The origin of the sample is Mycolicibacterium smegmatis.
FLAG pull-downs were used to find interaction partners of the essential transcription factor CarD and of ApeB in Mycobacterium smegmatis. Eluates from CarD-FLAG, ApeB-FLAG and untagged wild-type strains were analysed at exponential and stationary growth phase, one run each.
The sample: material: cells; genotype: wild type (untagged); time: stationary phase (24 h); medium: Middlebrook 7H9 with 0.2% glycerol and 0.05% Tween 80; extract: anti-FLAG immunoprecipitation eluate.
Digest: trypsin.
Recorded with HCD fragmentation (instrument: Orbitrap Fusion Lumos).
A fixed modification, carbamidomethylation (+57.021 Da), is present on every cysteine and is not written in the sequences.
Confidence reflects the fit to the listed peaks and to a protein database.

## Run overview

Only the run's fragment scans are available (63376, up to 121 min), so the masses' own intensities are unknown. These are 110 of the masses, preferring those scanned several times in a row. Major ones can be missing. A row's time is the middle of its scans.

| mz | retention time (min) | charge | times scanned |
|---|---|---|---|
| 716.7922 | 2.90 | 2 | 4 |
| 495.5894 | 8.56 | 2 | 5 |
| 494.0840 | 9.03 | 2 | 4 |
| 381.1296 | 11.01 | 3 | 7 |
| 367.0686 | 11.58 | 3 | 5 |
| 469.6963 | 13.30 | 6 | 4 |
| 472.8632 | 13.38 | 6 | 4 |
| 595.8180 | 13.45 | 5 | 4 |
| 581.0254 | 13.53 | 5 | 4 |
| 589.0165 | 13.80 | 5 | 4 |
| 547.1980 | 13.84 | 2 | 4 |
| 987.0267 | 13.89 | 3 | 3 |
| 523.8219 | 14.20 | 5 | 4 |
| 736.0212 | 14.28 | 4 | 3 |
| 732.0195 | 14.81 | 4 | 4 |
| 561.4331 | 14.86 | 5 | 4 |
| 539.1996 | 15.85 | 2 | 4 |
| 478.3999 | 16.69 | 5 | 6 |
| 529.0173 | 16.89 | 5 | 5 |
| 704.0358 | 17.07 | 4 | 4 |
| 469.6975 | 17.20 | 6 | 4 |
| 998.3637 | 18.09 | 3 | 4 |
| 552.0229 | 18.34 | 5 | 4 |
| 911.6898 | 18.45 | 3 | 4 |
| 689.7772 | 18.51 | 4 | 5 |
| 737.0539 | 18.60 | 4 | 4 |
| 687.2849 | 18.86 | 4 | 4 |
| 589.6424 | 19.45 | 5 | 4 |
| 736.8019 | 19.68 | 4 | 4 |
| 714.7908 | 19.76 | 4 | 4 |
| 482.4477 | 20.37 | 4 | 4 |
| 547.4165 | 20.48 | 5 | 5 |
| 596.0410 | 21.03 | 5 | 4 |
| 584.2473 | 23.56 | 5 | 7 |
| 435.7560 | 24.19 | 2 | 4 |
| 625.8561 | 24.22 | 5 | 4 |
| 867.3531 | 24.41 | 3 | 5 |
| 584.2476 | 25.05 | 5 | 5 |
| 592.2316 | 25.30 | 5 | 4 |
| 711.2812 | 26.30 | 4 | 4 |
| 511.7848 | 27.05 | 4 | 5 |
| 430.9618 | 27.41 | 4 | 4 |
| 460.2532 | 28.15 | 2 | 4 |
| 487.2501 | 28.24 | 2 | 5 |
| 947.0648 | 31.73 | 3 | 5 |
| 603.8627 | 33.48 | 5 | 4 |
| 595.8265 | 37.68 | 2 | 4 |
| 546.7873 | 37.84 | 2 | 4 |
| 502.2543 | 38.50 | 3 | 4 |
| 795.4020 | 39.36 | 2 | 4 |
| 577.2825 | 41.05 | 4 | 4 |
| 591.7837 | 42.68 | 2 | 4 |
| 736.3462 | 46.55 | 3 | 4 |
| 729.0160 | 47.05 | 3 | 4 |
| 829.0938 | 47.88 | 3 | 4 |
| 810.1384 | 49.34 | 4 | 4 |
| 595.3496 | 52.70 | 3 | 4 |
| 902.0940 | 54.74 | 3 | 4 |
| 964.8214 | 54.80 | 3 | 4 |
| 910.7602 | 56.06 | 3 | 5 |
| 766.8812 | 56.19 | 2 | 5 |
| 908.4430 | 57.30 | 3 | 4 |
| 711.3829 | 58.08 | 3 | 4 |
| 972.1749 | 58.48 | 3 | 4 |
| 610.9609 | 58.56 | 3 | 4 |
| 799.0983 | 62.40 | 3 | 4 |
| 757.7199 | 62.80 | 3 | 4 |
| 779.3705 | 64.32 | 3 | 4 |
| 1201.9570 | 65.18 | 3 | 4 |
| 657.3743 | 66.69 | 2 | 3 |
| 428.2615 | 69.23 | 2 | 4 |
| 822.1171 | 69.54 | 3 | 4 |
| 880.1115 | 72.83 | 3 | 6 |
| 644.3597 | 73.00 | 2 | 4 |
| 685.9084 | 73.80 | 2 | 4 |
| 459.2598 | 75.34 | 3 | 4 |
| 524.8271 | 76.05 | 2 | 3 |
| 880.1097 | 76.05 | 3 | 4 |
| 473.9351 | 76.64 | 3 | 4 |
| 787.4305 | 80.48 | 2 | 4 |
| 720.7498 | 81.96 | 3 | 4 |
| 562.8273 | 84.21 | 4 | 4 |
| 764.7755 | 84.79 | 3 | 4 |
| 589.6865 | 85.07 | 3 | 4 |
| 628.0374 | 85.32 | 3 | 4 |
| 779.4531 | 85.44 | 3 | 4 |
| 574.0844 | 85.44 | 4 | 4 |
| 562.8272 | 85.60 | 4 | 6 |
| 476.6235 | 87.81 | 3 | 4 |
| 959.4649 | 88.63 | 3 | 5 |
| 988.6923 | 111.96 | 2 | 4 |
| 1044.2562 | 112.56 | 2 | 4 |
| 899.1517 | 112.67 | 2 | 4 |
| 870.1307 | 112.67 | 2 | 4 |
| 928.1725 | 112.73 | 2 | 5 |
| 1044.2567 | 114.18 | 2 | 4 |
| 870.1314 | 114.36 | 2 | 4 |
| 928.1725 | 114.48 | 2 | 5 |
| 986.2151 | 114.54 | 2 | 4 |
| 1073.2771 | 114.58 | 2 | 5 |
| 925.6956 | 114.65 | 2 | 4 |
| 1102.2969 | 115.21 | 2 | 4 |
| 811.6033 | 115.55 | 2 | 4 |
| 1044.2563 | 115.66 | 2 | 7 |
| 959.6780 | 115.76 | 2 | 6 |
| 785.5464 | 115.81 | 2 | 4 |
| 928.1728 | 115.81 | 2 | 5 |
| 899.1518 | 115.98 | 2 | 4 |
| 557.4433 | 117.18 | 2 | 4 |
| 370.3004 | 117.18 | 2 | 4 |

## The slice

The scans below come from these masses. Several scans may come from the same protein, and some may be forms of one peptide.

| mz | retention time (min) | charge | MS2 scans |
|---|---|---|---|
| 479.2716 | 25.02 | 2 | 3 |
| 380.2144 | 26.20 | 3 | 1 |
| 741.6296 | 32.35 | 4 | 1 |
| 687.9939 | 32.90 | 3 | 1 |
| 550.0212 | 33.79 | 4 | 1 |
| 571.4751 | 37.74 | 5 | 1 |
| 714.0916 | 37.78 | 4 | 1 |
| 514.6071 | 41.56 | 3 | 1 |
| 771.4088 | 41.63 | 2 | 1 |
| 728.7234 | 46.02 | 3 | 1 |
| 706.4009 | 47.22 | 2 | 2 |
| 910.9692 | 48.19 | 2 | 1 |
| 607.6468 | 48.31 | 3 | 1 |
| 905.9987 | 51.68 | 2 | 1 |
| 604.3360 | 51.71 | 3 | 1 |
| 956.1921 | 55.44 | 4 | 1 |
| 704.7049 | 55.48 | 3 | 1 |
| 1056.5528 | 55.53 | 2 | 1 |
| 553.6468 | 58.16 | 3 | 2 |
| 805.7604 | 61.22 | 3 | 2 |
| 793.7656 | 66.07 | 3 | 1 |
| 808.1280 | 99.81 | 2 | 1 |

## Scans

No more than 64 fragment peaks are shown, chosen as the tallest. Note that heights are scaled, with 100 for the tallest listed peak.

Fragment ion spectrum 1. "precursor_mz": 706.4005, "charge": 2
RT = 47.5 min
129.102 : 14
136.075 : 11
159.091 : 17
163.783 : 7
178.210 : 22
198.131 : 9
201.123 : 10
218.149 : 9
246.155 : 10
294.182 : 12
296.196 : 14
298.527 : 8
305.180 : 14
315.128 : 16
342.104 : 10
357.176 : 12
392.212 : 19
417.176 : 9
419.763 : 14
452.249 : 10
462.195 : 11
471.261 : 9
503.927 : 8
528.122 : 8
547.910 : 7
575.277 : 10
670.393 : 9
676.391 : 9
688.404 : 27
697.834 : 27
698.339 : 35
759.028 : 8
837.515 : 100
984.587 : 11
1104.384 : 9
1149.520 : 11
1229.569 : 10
Possible peptides:
1. IGADAFPPVVAVGAK [fairly high, 90%]
Fragment matches: y_2 +AK at 218.149, y_9 at 837.515, y_10 +F at 984.587, b_4 at 357.176, b_6 +AF at 575.277, y_1-H2O at 129.102, y_2-NH3 at 201.123, PPV internal at 294.182, PVV internal at 296.196, GADA internal at 315.128

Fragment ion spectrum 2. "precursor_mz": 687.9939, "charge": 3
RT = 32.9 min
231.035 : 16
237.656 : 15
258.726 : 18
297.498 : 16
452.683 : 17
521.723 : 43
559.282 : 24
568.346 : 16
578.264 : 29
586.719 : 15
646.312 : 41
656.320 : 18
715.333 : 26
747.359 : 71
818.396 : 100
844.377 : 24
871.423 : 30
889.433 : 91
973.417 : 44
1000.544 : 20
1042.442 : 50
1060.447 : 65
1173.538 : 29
Possible peptides:
1. (+42.01)-TASDRAAEESIAATSDATPR [fairly high, 90%]
Fragment matches: y_5 at 559.282, y_6 +S at 646.312, y_7 +T at 747.359, y_8 +A at 818.396, y_9 +A at 889.433, b_7 at 715.333, b_8 +E at 844.377, b_9 +E at 973.417, b_10 +S at 1060.447, b_11 +I at 1173.538, y_9-H2O at 871.423, b_10-H2O at 1042.442, b_10-H2O^2+ at 521.723, b_11-H2O^2+ at 578.264

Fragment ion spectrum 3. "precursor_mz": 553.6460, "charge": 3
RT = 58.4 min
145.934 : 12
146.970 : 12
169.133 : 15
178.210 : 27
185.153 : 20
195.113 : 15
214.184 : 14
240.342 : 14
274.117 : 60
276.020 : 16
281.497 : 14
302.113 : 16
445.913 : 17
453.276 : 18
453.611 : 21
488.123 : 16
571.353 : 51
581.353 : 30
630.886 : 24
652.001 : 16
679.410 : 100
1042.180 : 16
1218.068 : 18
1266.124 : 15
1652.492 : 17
Possible peptides:
1. DWPVLTFTKPVSLR [fairly high, 90%]
Fragment matches: y_5 at 571.353, y_10^2+ at 581.353, y_11^2+ +V at 630.886, y_12^2+ +P at 679.410, y_12^3+ at 453.276, b_2 +DW at 302.113, a_2 at 274.117, y_12^3+ isotope at 453.611

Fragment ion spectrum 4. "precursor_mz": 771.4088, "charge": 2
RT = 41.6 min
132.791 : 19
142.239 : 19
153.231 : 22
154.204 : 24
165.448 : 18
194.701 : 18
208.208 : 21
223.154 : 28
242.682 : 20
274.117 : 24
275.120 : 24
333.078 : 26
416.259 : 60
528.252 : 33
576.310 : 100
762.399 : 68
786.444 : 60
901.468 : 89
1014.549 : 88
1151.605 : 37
Possible peptides:
1. FSGVHLDGVVDLQR [fairly high, 90%]
Fragment matches: y_3 +LQR at 416.259, y_7 at 786.444, y_8 +D at 901.468, y_9 +L at 1014.549, y_10 +H at 1151.605, y_10^2+ at 576.310, b_5 at 528.252, b_3-H2O at 274.117, precursor-H2O^2+ at 762.399

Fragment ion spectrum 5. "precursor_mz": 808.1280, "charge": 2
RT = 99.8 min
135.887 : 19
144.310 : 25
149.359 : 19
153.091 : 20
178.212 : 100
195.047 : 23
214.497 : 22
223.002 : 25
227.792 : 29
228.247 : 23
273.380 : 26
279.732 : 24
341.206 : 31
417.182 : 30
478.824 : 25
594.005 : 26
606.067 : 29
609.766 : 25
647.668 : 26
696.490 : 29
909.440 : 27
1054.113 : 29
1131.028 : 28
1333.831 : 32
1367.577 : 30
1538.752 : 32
Possible peptides: no peptide assigned

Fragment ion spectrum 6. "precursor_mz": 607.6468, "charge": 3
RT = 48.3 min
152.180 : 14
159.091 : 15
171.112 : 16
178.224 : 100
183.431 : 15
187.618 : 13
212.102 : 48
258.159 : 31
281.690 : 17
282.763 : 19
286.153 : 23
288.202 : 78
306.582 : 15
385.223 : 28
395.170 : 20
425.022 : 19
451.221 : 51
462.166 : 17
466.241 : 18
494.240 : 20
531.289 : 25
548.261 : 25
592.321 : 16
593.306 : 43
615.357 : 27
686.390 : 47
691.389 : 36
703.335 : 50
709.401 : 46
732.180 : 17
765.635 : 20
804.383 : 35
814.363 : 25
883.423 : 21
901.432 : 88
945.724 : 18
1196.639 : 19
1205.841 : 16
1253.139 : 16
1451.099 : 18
Possible peptides:
1. QPWVVVPNPTGDQDIR [fairly high, 90%]
Fragment matches: y_2 +IR at 288.202, y_4 +QD at 531.289, y_6 +GD at 703.335, y_7 +T at 804.383, y_8 +P at 901.432, y_8^2+ at 451.221, b_6 at 709.401, y_8-H2O at 883.423, y_10-NH3^2+ at 548.261, b_3-NH3 at 395.170, b_4-NH3 at 494.240, b_5-H2O at 592.321, b_5-NH3 at 593.306, b_6-H2O at 691.389, PN internal at 212.102, WV-CO internal at 258.159, WV internal at 286.153, WVV internal at 385.223, Imm-W at 159.091

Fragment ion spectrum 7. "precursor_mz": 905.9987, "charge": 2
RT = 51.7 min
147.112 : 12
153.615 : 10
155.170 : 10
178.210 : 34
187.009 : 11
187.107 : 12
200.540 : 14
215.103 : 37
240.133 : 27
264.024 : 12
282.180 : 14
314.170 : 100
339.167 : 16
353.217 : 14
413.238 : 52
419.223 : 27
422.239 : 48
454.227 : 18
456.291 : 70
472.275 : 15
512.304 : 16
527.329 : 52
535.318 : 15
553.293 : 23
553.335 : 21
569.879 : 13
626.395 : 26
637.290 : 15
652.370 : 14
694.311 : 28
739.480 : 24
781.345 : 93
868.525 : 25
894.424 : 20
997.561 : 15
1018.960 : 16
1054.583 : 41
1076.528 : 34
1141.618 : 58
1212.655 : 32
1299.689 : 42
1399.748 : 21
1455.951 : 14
Possible peptides:
1. DVVVVSASGEEIVAPIAR [high, 99%]
Fragment matches: y_4 at 456.291, y_5 +A at 527.329, y_6 +V at 626.395, y_7 +I at 739.480, y_8 +E at 868.525, y_9 +E at 997.561, y_10 +G at 1054.583, y_11 +S at 1141.618, y_12 +A at 1212.655, y_13 +S at 1299.689, b_2 +DV at 215.103, b_3 +V at 314.170, b_4 +V at 413.238, b_5 +V at 512.304, b_7-H2O at 652.370, a_2 at 187.107, API internal at 282.180, APIA internal at 353.217

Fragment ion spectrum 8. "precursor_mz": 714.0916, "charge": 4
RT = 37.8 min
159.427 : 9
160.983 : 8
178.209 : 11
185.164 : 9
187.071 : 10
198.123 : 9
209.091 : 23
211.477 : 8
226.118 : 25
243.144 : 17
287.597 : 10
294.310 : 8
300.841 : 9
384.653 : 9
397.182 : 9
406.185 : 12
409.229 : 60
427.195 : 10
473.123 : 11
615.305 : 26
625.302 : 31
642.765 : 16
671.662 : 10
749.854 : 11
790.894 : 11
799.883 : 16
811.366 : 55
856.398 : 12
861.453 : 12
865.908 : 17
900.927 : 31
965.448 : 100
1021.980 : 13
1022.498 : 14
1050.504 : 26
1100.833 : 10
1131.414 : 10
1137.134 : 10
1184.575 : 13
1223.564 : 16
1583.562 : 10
Possible peptides:
1. EQNIRDDLLTRDEMAELGETDPHR [fairly high, 90%]
Fragment matches: y_3 +PHR at 409.229, y_5 +TD at 625.302, y_7 +GE at 811.366, y_7^2+ at 406.185, b_13^2+ at 799.883, b_15^2+ +MA at 900.927, b_16^2+ +E at 965.448, b_17^2+ +L at 1021.980, b_18^2+ +G at 1050.504, y_7-H2O^2+ at 397.182, b_7-H2O^2+ at 427.195, b_14-H2O^2+ at 856.398, GE internal at 187.071

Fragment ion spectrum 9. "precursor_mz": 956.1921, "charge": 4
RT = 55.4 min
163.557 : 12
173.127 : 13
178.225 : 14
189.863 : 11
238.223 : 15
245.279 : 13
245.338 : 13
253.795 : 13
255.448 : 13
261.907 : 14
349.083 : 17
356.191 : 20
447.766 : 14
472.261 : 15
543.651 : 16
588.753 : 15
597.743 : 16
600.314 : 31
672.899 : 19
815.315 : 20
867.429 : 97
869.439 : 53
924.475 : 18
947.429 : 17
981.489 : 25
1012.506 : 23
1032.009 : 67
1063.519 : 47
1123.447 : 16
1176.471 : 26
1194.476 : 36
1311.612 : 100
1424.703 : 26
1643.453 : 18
Possible peptides:
1. EGYALEHCYAYSDSITDLPMLETVGHPTAVNPDR [low, 60%]
Fragment matches: y_5 at 600.314, y_8 +PTA at 869.439, y_10 +GH at 1063.519, y_16^2+ at 867.429, y_18^2+ +DL at 981.489, y_19^2+ +T at 1032.009, b_9 at 1123.447, b_10 +A at 1194.476, b_10^2+ at 597.743, b_10-H2O at 1176.471

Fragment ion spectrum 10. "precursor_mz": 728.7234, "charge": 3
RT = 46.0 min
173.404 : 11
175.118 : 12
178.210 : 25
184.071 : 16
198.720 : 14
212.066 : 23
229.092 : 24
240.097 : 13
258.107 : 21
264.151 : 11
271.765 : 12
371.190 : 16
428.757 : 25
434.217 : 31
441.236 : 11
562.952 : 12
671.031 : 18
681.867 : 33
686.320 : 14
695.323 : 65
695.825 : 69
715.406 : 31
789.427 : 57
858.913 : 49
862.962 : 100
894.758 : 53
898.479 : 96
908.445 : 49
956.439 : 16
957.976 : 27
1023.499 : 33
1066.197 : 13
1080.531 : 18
Possible peptides:
1. SSTLAFSKPFFDQGLLNRR [fairly high, 90%]
Fragment matches: y_1 +R at 175.118, y_7^2+ at 428.757, y_11^2+ at 681.867, y_13^2+ +SK at 789.427, y_14^2+ +F at 862.962, y_15^2+ +A at 898.479, b_3-H2O at 258.107, b_4-H2O at 371.190

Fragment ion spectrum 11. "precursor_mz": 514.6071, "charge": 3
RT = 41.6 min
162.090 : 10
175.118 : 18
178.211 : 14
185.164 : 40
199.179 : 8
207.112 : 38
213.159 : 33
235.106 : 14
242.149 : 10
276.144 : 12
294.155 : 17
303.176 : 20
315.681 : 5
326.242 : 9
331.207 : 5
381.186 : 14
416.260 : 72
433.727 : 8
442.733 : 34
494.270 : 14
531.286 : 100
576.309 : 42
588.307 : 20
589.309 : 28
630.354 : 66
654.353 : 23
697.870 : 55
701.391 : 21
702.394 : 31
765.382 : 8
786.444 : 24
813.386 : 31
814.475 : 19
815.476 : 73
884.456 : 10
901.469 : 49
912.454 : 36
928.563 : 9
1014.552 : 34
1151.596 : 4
Same neutral mass as scan 4, in a different charge state and at about the same time. Shared peaks include that scan's y_3, y_7, y_8, y_9 and y_10^2+.
Possible peptides:
1. FSGVHLDGVVDLQR [high, 99%]
Fragment matches: y_1 +R at 175.118, y_2 +Q at 303.176, y_3 +L at 416.260, y_4 +D at 531.286, y_5 +V at 630.354, y_5^2+ at 315.681, y_7 +GV at 786.444, y_8 +D at 901.469, y_9 +L at 1014.552, y_10^2+ +H at 576.309, y_12^2+ +GV at 654.353, y_13^2+ +S at 697.870, b_2 +FS at 235.106, b_8 at 813.386, b_9 +V at 912.454, a_2 at 207.112, a_9 at 884.456, LQ internal at 242.149, GVH internal at 294.155, SGVH internal at 381.186

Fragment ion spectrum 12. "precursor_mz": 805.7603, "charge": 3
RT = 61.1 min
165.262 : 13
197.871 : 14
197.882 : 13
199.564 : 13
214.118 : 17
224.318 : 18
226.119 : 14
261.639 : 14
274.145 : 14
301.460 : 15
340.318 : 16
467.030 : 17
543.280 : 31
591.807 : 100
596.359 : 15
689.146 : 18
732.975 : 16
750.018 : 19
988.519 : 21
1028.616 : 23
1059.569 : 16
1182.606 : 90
Possible peptides:
1. GVQNALSFIGFVPPDENDLVKR [low, 60%]
Fragment matches: y_8 at 988.519, y_9^2+ +P at 543.280, y_10 +P at 1182.606, y_10^2+ at 591.807

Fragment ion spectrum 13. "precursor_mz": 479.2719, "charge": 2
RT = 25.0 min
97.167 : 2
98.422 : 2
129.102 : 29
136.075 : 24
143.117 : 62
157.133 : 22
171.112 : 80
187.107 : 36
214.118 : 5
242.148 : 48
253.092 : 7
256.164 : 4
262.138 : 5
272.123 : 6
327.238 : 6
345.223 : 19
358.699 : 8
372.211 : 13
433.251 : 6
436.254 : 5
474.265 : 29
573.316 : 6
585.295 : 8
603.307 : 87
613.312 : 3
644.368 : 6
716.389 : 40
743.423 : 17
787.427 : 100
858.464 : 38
Possible peptides:
1. VAAIEEGLR [high, 99%]
Fragment matches: y_3 +GLR at 345.223, y_4 +E at 474.265, y_5 +E at 603.307, y_6 +I at 716.389, y_6^2+ at 358.699, y_7 +A at 787.427, y_8 +A at 858.464, b_2 +VA at 171.112, b_3 +A at 242.148, b_6 +IEE at 613.312, y_5-H2O at 585.295, a_2 at 143.117, AAI internal at 256.164

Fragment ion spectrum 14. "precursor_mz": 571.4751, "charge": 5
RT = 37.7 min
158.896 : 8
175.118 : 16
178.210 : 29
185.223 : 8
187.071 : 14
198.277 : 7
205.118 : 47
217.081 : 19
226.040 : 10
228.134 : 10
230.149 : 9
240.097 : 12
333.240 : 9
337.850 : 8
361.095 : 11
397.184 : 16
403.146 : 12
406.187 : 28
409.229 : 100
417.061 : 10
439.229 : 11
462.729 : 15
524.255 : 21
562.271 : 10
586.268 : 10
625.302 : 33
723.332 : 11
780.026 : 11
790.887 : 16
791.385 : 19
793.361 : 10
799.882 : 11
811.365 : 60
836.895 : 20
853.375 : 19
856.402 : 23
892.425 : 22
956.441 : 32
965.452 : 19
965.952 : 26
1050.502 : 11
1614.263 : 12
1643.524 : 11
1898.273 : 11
The same neutral mass as scan 8, in a different charge state and at about the same time. Shared peaks include that scan's b_13^2+, b_16^2+, b_18^2+, y_3, y_5, y_7 and y_7^2+.
Possible peptides:
1. EQNIRDDLLTRDEMAELGETDPHR [fairly high, 90%]
Fragment matches: y_1 +R at 175.118, y_3 +PH at 409.229, y_3^2+ at 205.118, y_4 +D at 524.255, y_5 +T at 625.302, y_7 +GE at 811.365, y_7^2+ at 406.187, y_8^2+ +L at 462.729, y_15^3+ at 586.268, b_13^2+ at 799.882, b_16^2+ +MAE at 965.452, b_18^2+ +LG at 1050.502, y_7-H2O at 793.361, y_7-H2O^2+ at 397.184, b_2-H2O at 240.097, b_7-H2O at 853.375, b_13-H2O^2+ at 790.887, b_14-H2O^2+ at 856.402, b_16-H2O^2+ at 956.441, GE internal at 187.071, TD internal at 217.081, NI internal at 228.134, GETD internal at 403.146, b_13-H2O^2+ isotope at 791.385, b_16^2+ isotope at 965.952

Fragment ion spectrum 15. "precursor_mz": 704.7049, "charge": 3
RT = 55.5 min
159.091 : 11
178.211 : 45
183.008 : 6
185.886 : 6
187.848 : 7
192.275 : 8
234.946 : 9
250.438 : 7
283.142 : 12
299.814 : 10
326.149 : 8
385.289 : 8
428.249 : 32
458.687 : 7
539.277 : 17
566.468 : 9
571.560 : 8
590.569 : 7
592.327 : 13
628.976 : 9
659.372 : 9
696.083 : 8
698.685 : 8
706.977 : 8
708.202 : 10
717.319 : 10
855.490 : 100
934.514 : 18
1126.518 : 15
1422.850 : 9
Possible peptides:
1. GLLCTGDPTAGTIPVENVIGK [low, 60%]
Fragment matches: y_6 at 659.372, y_8 +PV at 855.490, y_8^2+ at 428.249, b_7 at 717.319, b_12-H2O at 1126.518

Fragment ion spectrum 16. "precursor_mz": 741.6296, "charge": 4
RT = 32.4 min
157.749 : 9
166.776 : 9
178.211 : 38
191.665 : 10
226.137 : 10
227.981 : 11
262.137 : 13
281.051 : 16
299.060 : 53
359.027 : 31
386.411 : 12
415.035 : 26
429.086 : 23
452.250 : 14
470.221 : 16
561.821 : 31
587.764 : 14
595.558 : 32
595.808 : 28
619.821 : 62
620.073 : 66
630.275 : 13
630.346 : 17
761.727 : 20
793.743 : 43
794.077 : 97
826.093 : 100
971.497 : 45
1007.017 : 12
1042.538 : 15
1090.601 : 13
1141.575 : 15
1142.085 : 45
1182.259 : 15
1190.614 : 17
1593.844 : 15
Possible peptides:
1. LTDSAPPPTAAPSSFTYHPARPTPTIGGR [fairly high, 90%]
Fragment matches: y_11^2+ at 561.821, y_12^2+ +H at 630.346, y_18^2+ at 971.497, y_19^2+ +A at 1007.017, y_20^2+ +A at 1042.538, y_22^2+ +PT at 1141.575, y_23^3+ +P at 793.743, y_24^3+ +P at 826.093, b_5-H2O at 470.221, y_23^3+ isotope at 794.077

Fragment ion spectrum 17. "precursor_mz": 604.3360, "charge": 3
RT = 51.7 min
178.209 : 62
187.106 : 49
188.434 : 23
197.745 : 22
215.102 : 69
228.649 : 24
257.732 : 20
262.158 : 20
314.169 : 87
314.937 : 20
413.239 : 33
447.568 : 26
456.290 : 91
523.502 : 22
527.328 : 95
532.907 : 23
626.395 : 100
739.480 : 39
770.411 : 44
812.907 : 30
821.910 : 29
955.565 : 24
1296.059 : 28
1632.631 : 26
Same neutral mass as scan 7, at another charge and at about the same time. The peaks in common include that scan's b_2, b_3, b_4, y_4, y_5, y_6 and y_7.
Possible peptides:
1. DVVVVSASGEEIVAPIAR [fairly high, 90%]
Fragment matches: y_4 at 456.290, y_4^2+ at 228.649, y_5 +A at 527.328, y_6 +V at 626.395, y_7 +I at 739.480, b_2 +DV at 215.102, b_3 +V at 314.169, b_4 +V at 413.239, a_2 at 187.106

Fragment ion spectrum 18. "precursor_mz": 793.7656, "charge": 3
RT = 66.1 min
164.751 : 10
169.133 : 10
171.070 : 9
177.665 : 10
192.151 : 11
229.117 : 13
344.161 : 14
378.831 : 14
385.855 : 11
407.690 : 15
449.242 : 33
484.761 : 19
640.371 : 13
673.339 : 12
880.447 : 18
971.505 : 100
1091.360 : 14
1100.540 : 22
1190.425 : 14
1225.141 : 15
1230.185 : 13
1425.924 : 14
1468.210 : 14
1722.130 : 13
Possible peptides:
1. QLAANAGSLAAVIVEPVVQGAGGMR [low, 60%]
Fragment matches: y_10 at 971.505, y_11 +E at 1100.540, b_10-NH3 at 880.447

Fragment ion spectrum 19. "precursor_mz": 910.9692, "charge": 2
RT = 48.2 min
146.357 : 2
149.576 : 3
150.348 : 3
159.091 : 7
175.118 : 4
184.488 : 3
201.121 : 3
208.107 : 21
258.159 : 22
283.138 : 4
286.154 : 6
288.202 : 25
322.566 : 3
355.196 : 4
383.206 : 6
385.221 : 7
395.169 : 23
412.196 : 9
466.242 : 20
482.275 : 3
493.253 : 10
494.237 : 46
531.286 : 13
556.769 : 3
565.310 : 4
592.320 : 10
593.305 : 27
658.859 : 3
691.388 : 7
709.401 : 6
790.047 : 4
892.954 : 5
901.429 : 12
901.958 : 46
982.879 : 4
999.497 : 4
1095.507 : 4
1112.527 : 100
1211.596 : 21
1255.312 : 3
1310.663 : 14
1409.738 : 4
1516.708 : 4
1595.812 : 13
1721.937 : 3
The same neutral mass as scan 6, in a different charge state and at about the same time. Shared peaks include scan 6's b_6, y_2, y_4 and y_8.
Possible peptides:
1. QPWVVVPNPTGDQDIR [high, 99%]
Fragment matches: y_1 +R at 175.118, y_2 +I at 288.202, y_4 +QD at 531.286, y_8 at 901.429, y_10 +PN at 1112.527, y_10^2+ at 556.769, y_11 +V at 1211.596, y_12 +V at 1310.663, y_13 +V at 1409.738, y_14 +W at 1595.812, b_3 +QPW at 412.196, b_6 +VVV at 709.401, y_3-H2O at 385.221, y_10-NH3 at 1095.507, b_2-H2O at 208.107, b_3-NH3 at 395.169, b_4-H2O at 493.253, b_4-NH3 at 494.237, b_5-H2O at 592.320, b_5-NH3 at 593.305, b_6-H2O at 691.388, b_14-NH3 at 1516.708, precursor-H2O^2+ at 901.958, WV-CO internal at 258.159, WV internal at 286.154, PWV internal at 383.206, PWVV internal at 482.275, Imm-W at 159.091

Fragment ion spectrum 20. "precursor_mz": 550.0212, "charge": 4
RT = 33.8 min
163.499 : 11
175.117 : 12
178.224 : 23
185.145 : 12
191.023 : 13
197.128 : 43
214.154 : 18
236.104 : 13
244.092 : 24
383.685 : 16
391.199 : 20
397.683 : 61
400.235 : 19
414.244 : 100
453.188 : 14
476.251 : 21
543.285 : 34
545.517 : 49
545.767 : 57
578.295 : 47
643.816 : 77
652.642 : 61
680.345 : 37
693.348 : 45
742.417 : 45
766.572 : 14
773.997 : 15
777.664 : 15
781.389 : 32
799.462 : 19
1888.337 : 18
Possible peptides:
1. QLSTMNHVMFGGLTHEPAAR [high, 99%]
Fragment matches: y_1 +R at 175.117, y_4 +PAA at 414.244, y_5 +E at 543.285, y_6 +H at 680.345, y_7 +T at 781.389, y_7^2+ at 391.199, y_9^2+ +GL at 476.251, y_11^2+ +FG at 578.295, y_12^2+ +M at 643.816, y_13^2+ +V at 693.348, y_18^3+ at 652.642, b_7-H2O^2+ at 397.683, a_2 at 214.154, precursor-H2O^4+ at 545.517, precursor-H2O^4+ isotope at 545.767

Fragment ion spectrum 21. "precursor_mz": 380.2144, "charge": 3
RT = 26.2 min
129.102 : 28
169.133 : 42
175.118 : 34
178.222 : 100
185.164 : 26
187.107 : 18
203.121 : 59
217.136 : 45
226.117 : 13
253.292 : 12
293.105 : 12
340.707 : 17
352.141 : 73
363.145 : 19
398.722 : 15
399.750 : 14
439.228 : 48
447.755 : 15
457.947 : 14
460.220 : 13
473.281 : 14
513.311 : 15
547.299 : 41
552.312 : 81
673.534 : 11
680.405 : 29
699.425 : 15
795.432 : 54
Possible peptides:
1. IMVDKLTYR [high, 99%]
Fragment matches: y_1 +R at 175.118, y_3 +TY at 439.228, y_4 +L at 552.312, y_5 +K at 680.405, y_5^2+ at 340.707, y_6 +D at 795.432, y_7^2+ +V at 447.755, a_2 at 217.136

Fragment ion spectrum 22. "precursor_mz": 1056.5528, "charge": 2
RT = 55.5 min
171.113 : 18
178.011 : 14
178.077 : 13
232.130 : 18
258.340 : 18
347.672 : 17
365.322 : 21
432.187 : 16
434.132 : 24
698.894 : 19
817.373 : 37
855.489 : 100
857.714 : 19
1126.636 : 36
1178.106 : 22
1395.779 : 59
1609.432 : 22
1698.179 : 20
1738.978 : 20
Possible peptides:
1. GLLCTGDPTAGTIPVENVIGK [low, 60%]
Fragment matches: y_8 at 855.489, y_11 +GTI at 1126.636, y_14 +PTA at 1395.779, b_2 +GL at 171.113, CTGD internal at 434.132

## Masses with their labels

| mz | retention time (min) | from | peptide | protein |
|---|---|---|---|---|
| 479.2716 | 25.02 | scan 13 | VAAIEEGLR | bioA |
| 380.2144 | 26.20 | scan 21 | IMVDKLTYR | lepB |
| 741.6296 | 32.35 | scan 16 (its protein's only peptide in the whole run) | LTDSAPPPTAAPSSFTYHPARPTPTIGGR | X-Pro dipeptidyl-peptidase-like protein (I7G909) (rests on one peptide) |
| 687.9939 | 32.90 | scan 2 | (+42.01)-TASDRAAEESIAATSDATPR | Morphological differentiation-associated protein (A0R5F5) |
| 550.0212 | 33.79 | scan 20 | QLSTMNHVMFGGLTHEPAAR | bioA |
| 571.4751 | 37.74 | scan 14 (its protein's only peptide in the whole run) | EQNIRDDLLTRDEMAELGETDPHR | Multisubunit Na+/H+ antiporter, G subunit (A0QQQ8) (rests on one peptide) |
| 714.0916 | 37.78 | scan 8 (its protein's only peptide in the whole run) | EQNIRDDLLTRDEMAELGETDPHR | Multisubunit Na+/H+ antiporter, G subunit (A0QQQ8) (rests on one peptide) |
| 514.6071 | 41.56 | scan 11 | FSGVHLDGVVDLQR | Cytochrome D ubiquinol oxidase subunit 1 (A0QXA8) |
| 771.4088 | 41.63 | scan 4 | FSGVHLDGVVDLQR | Cytochrome D ubiquinol oxidase subunit 1 (A0QXA8) |
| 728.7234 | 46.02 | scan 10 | SSTLAFSKPFFDQGLLNRR | Morphological differentiation-associated protein (A0R5F5) |
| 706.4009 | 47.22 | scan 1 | IGADAFPPVVAVGAK | bioA |
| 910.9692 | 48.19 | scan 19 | QPWVVVPNPTGDQDIR | Cytochrome D ubiquinol oxidase subunit 1 (A0QXA8) |
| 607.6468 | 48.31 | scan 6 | QPWVVVPNPTGDQDIR | Cytochrome D ubiquinol oxidase subunit 1 (A0QXA8) |
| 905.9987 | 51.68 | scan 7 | DVVVVSASGEEIVAPIAR | Morphological differentiation-associated protein (A0R5F5) |
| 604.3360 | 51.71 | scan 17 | DVVVVSASGEEIVAPIAR | Morphological differentiation-associated protein (A0R5F5) |
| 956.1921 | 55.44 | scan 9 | EGYALEHCYAYSDSITDLPMLETVGHPTAVNPDR (uncertain) | Morphological differentiation-associated protein (A0R5F5), if the peptide is right |
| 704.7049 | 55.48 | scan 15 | GLLCTGDPTAGTIPVENVIGK (uncertain) | lepB, if the peptide is right |
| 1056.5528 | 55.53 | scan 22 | GLLCTGDPTAGTIPVENVIGK (uncertain) | lepB, if the peptide is right |
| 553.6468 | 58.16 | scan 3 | DWPVLTFTKPVSLR | Morphological differentiation-associated protein (A0R5F5) |
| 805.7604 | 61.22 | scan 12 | GVQNALSFIGFVPPDENDLVKR (uncertain) | lepB, if the peptide is right |
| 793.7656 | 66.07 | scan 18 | QLAANAGSLAAVIVEPVVQGAGGMR (uncertain) | bioA, if the peptide is right |
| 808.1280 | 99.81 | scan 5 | unassigned | - |

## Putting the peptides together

- Scans 1, 13 and 20: 3 peptides of Adenosylmethionine-8-amino-7-oxononanoate aminotransferase (bioA, I7FDI4). These scans cover residues 24-38, 81-100 and 343-351 of its 432 residues. Scan 18 may belong here too.
- Scans 2, 3, 7, 10 and 17: 4 peptides of Morphological differentiation-associated protein (MSMEG_6173, A0R5F5). These scans cover residues 6-25, 48-66, 140-157 and 243-256 of its 293 residues. Scan 9 may belong here too.
- Scans 4, 6, 11 and 19: 2 peptides of Cytochrome D ubiquinol oxidase subunit 1 (MSMEG_3233, A0QXA8). These scans cover residues 308-321 and 402-417 of its 487 residues.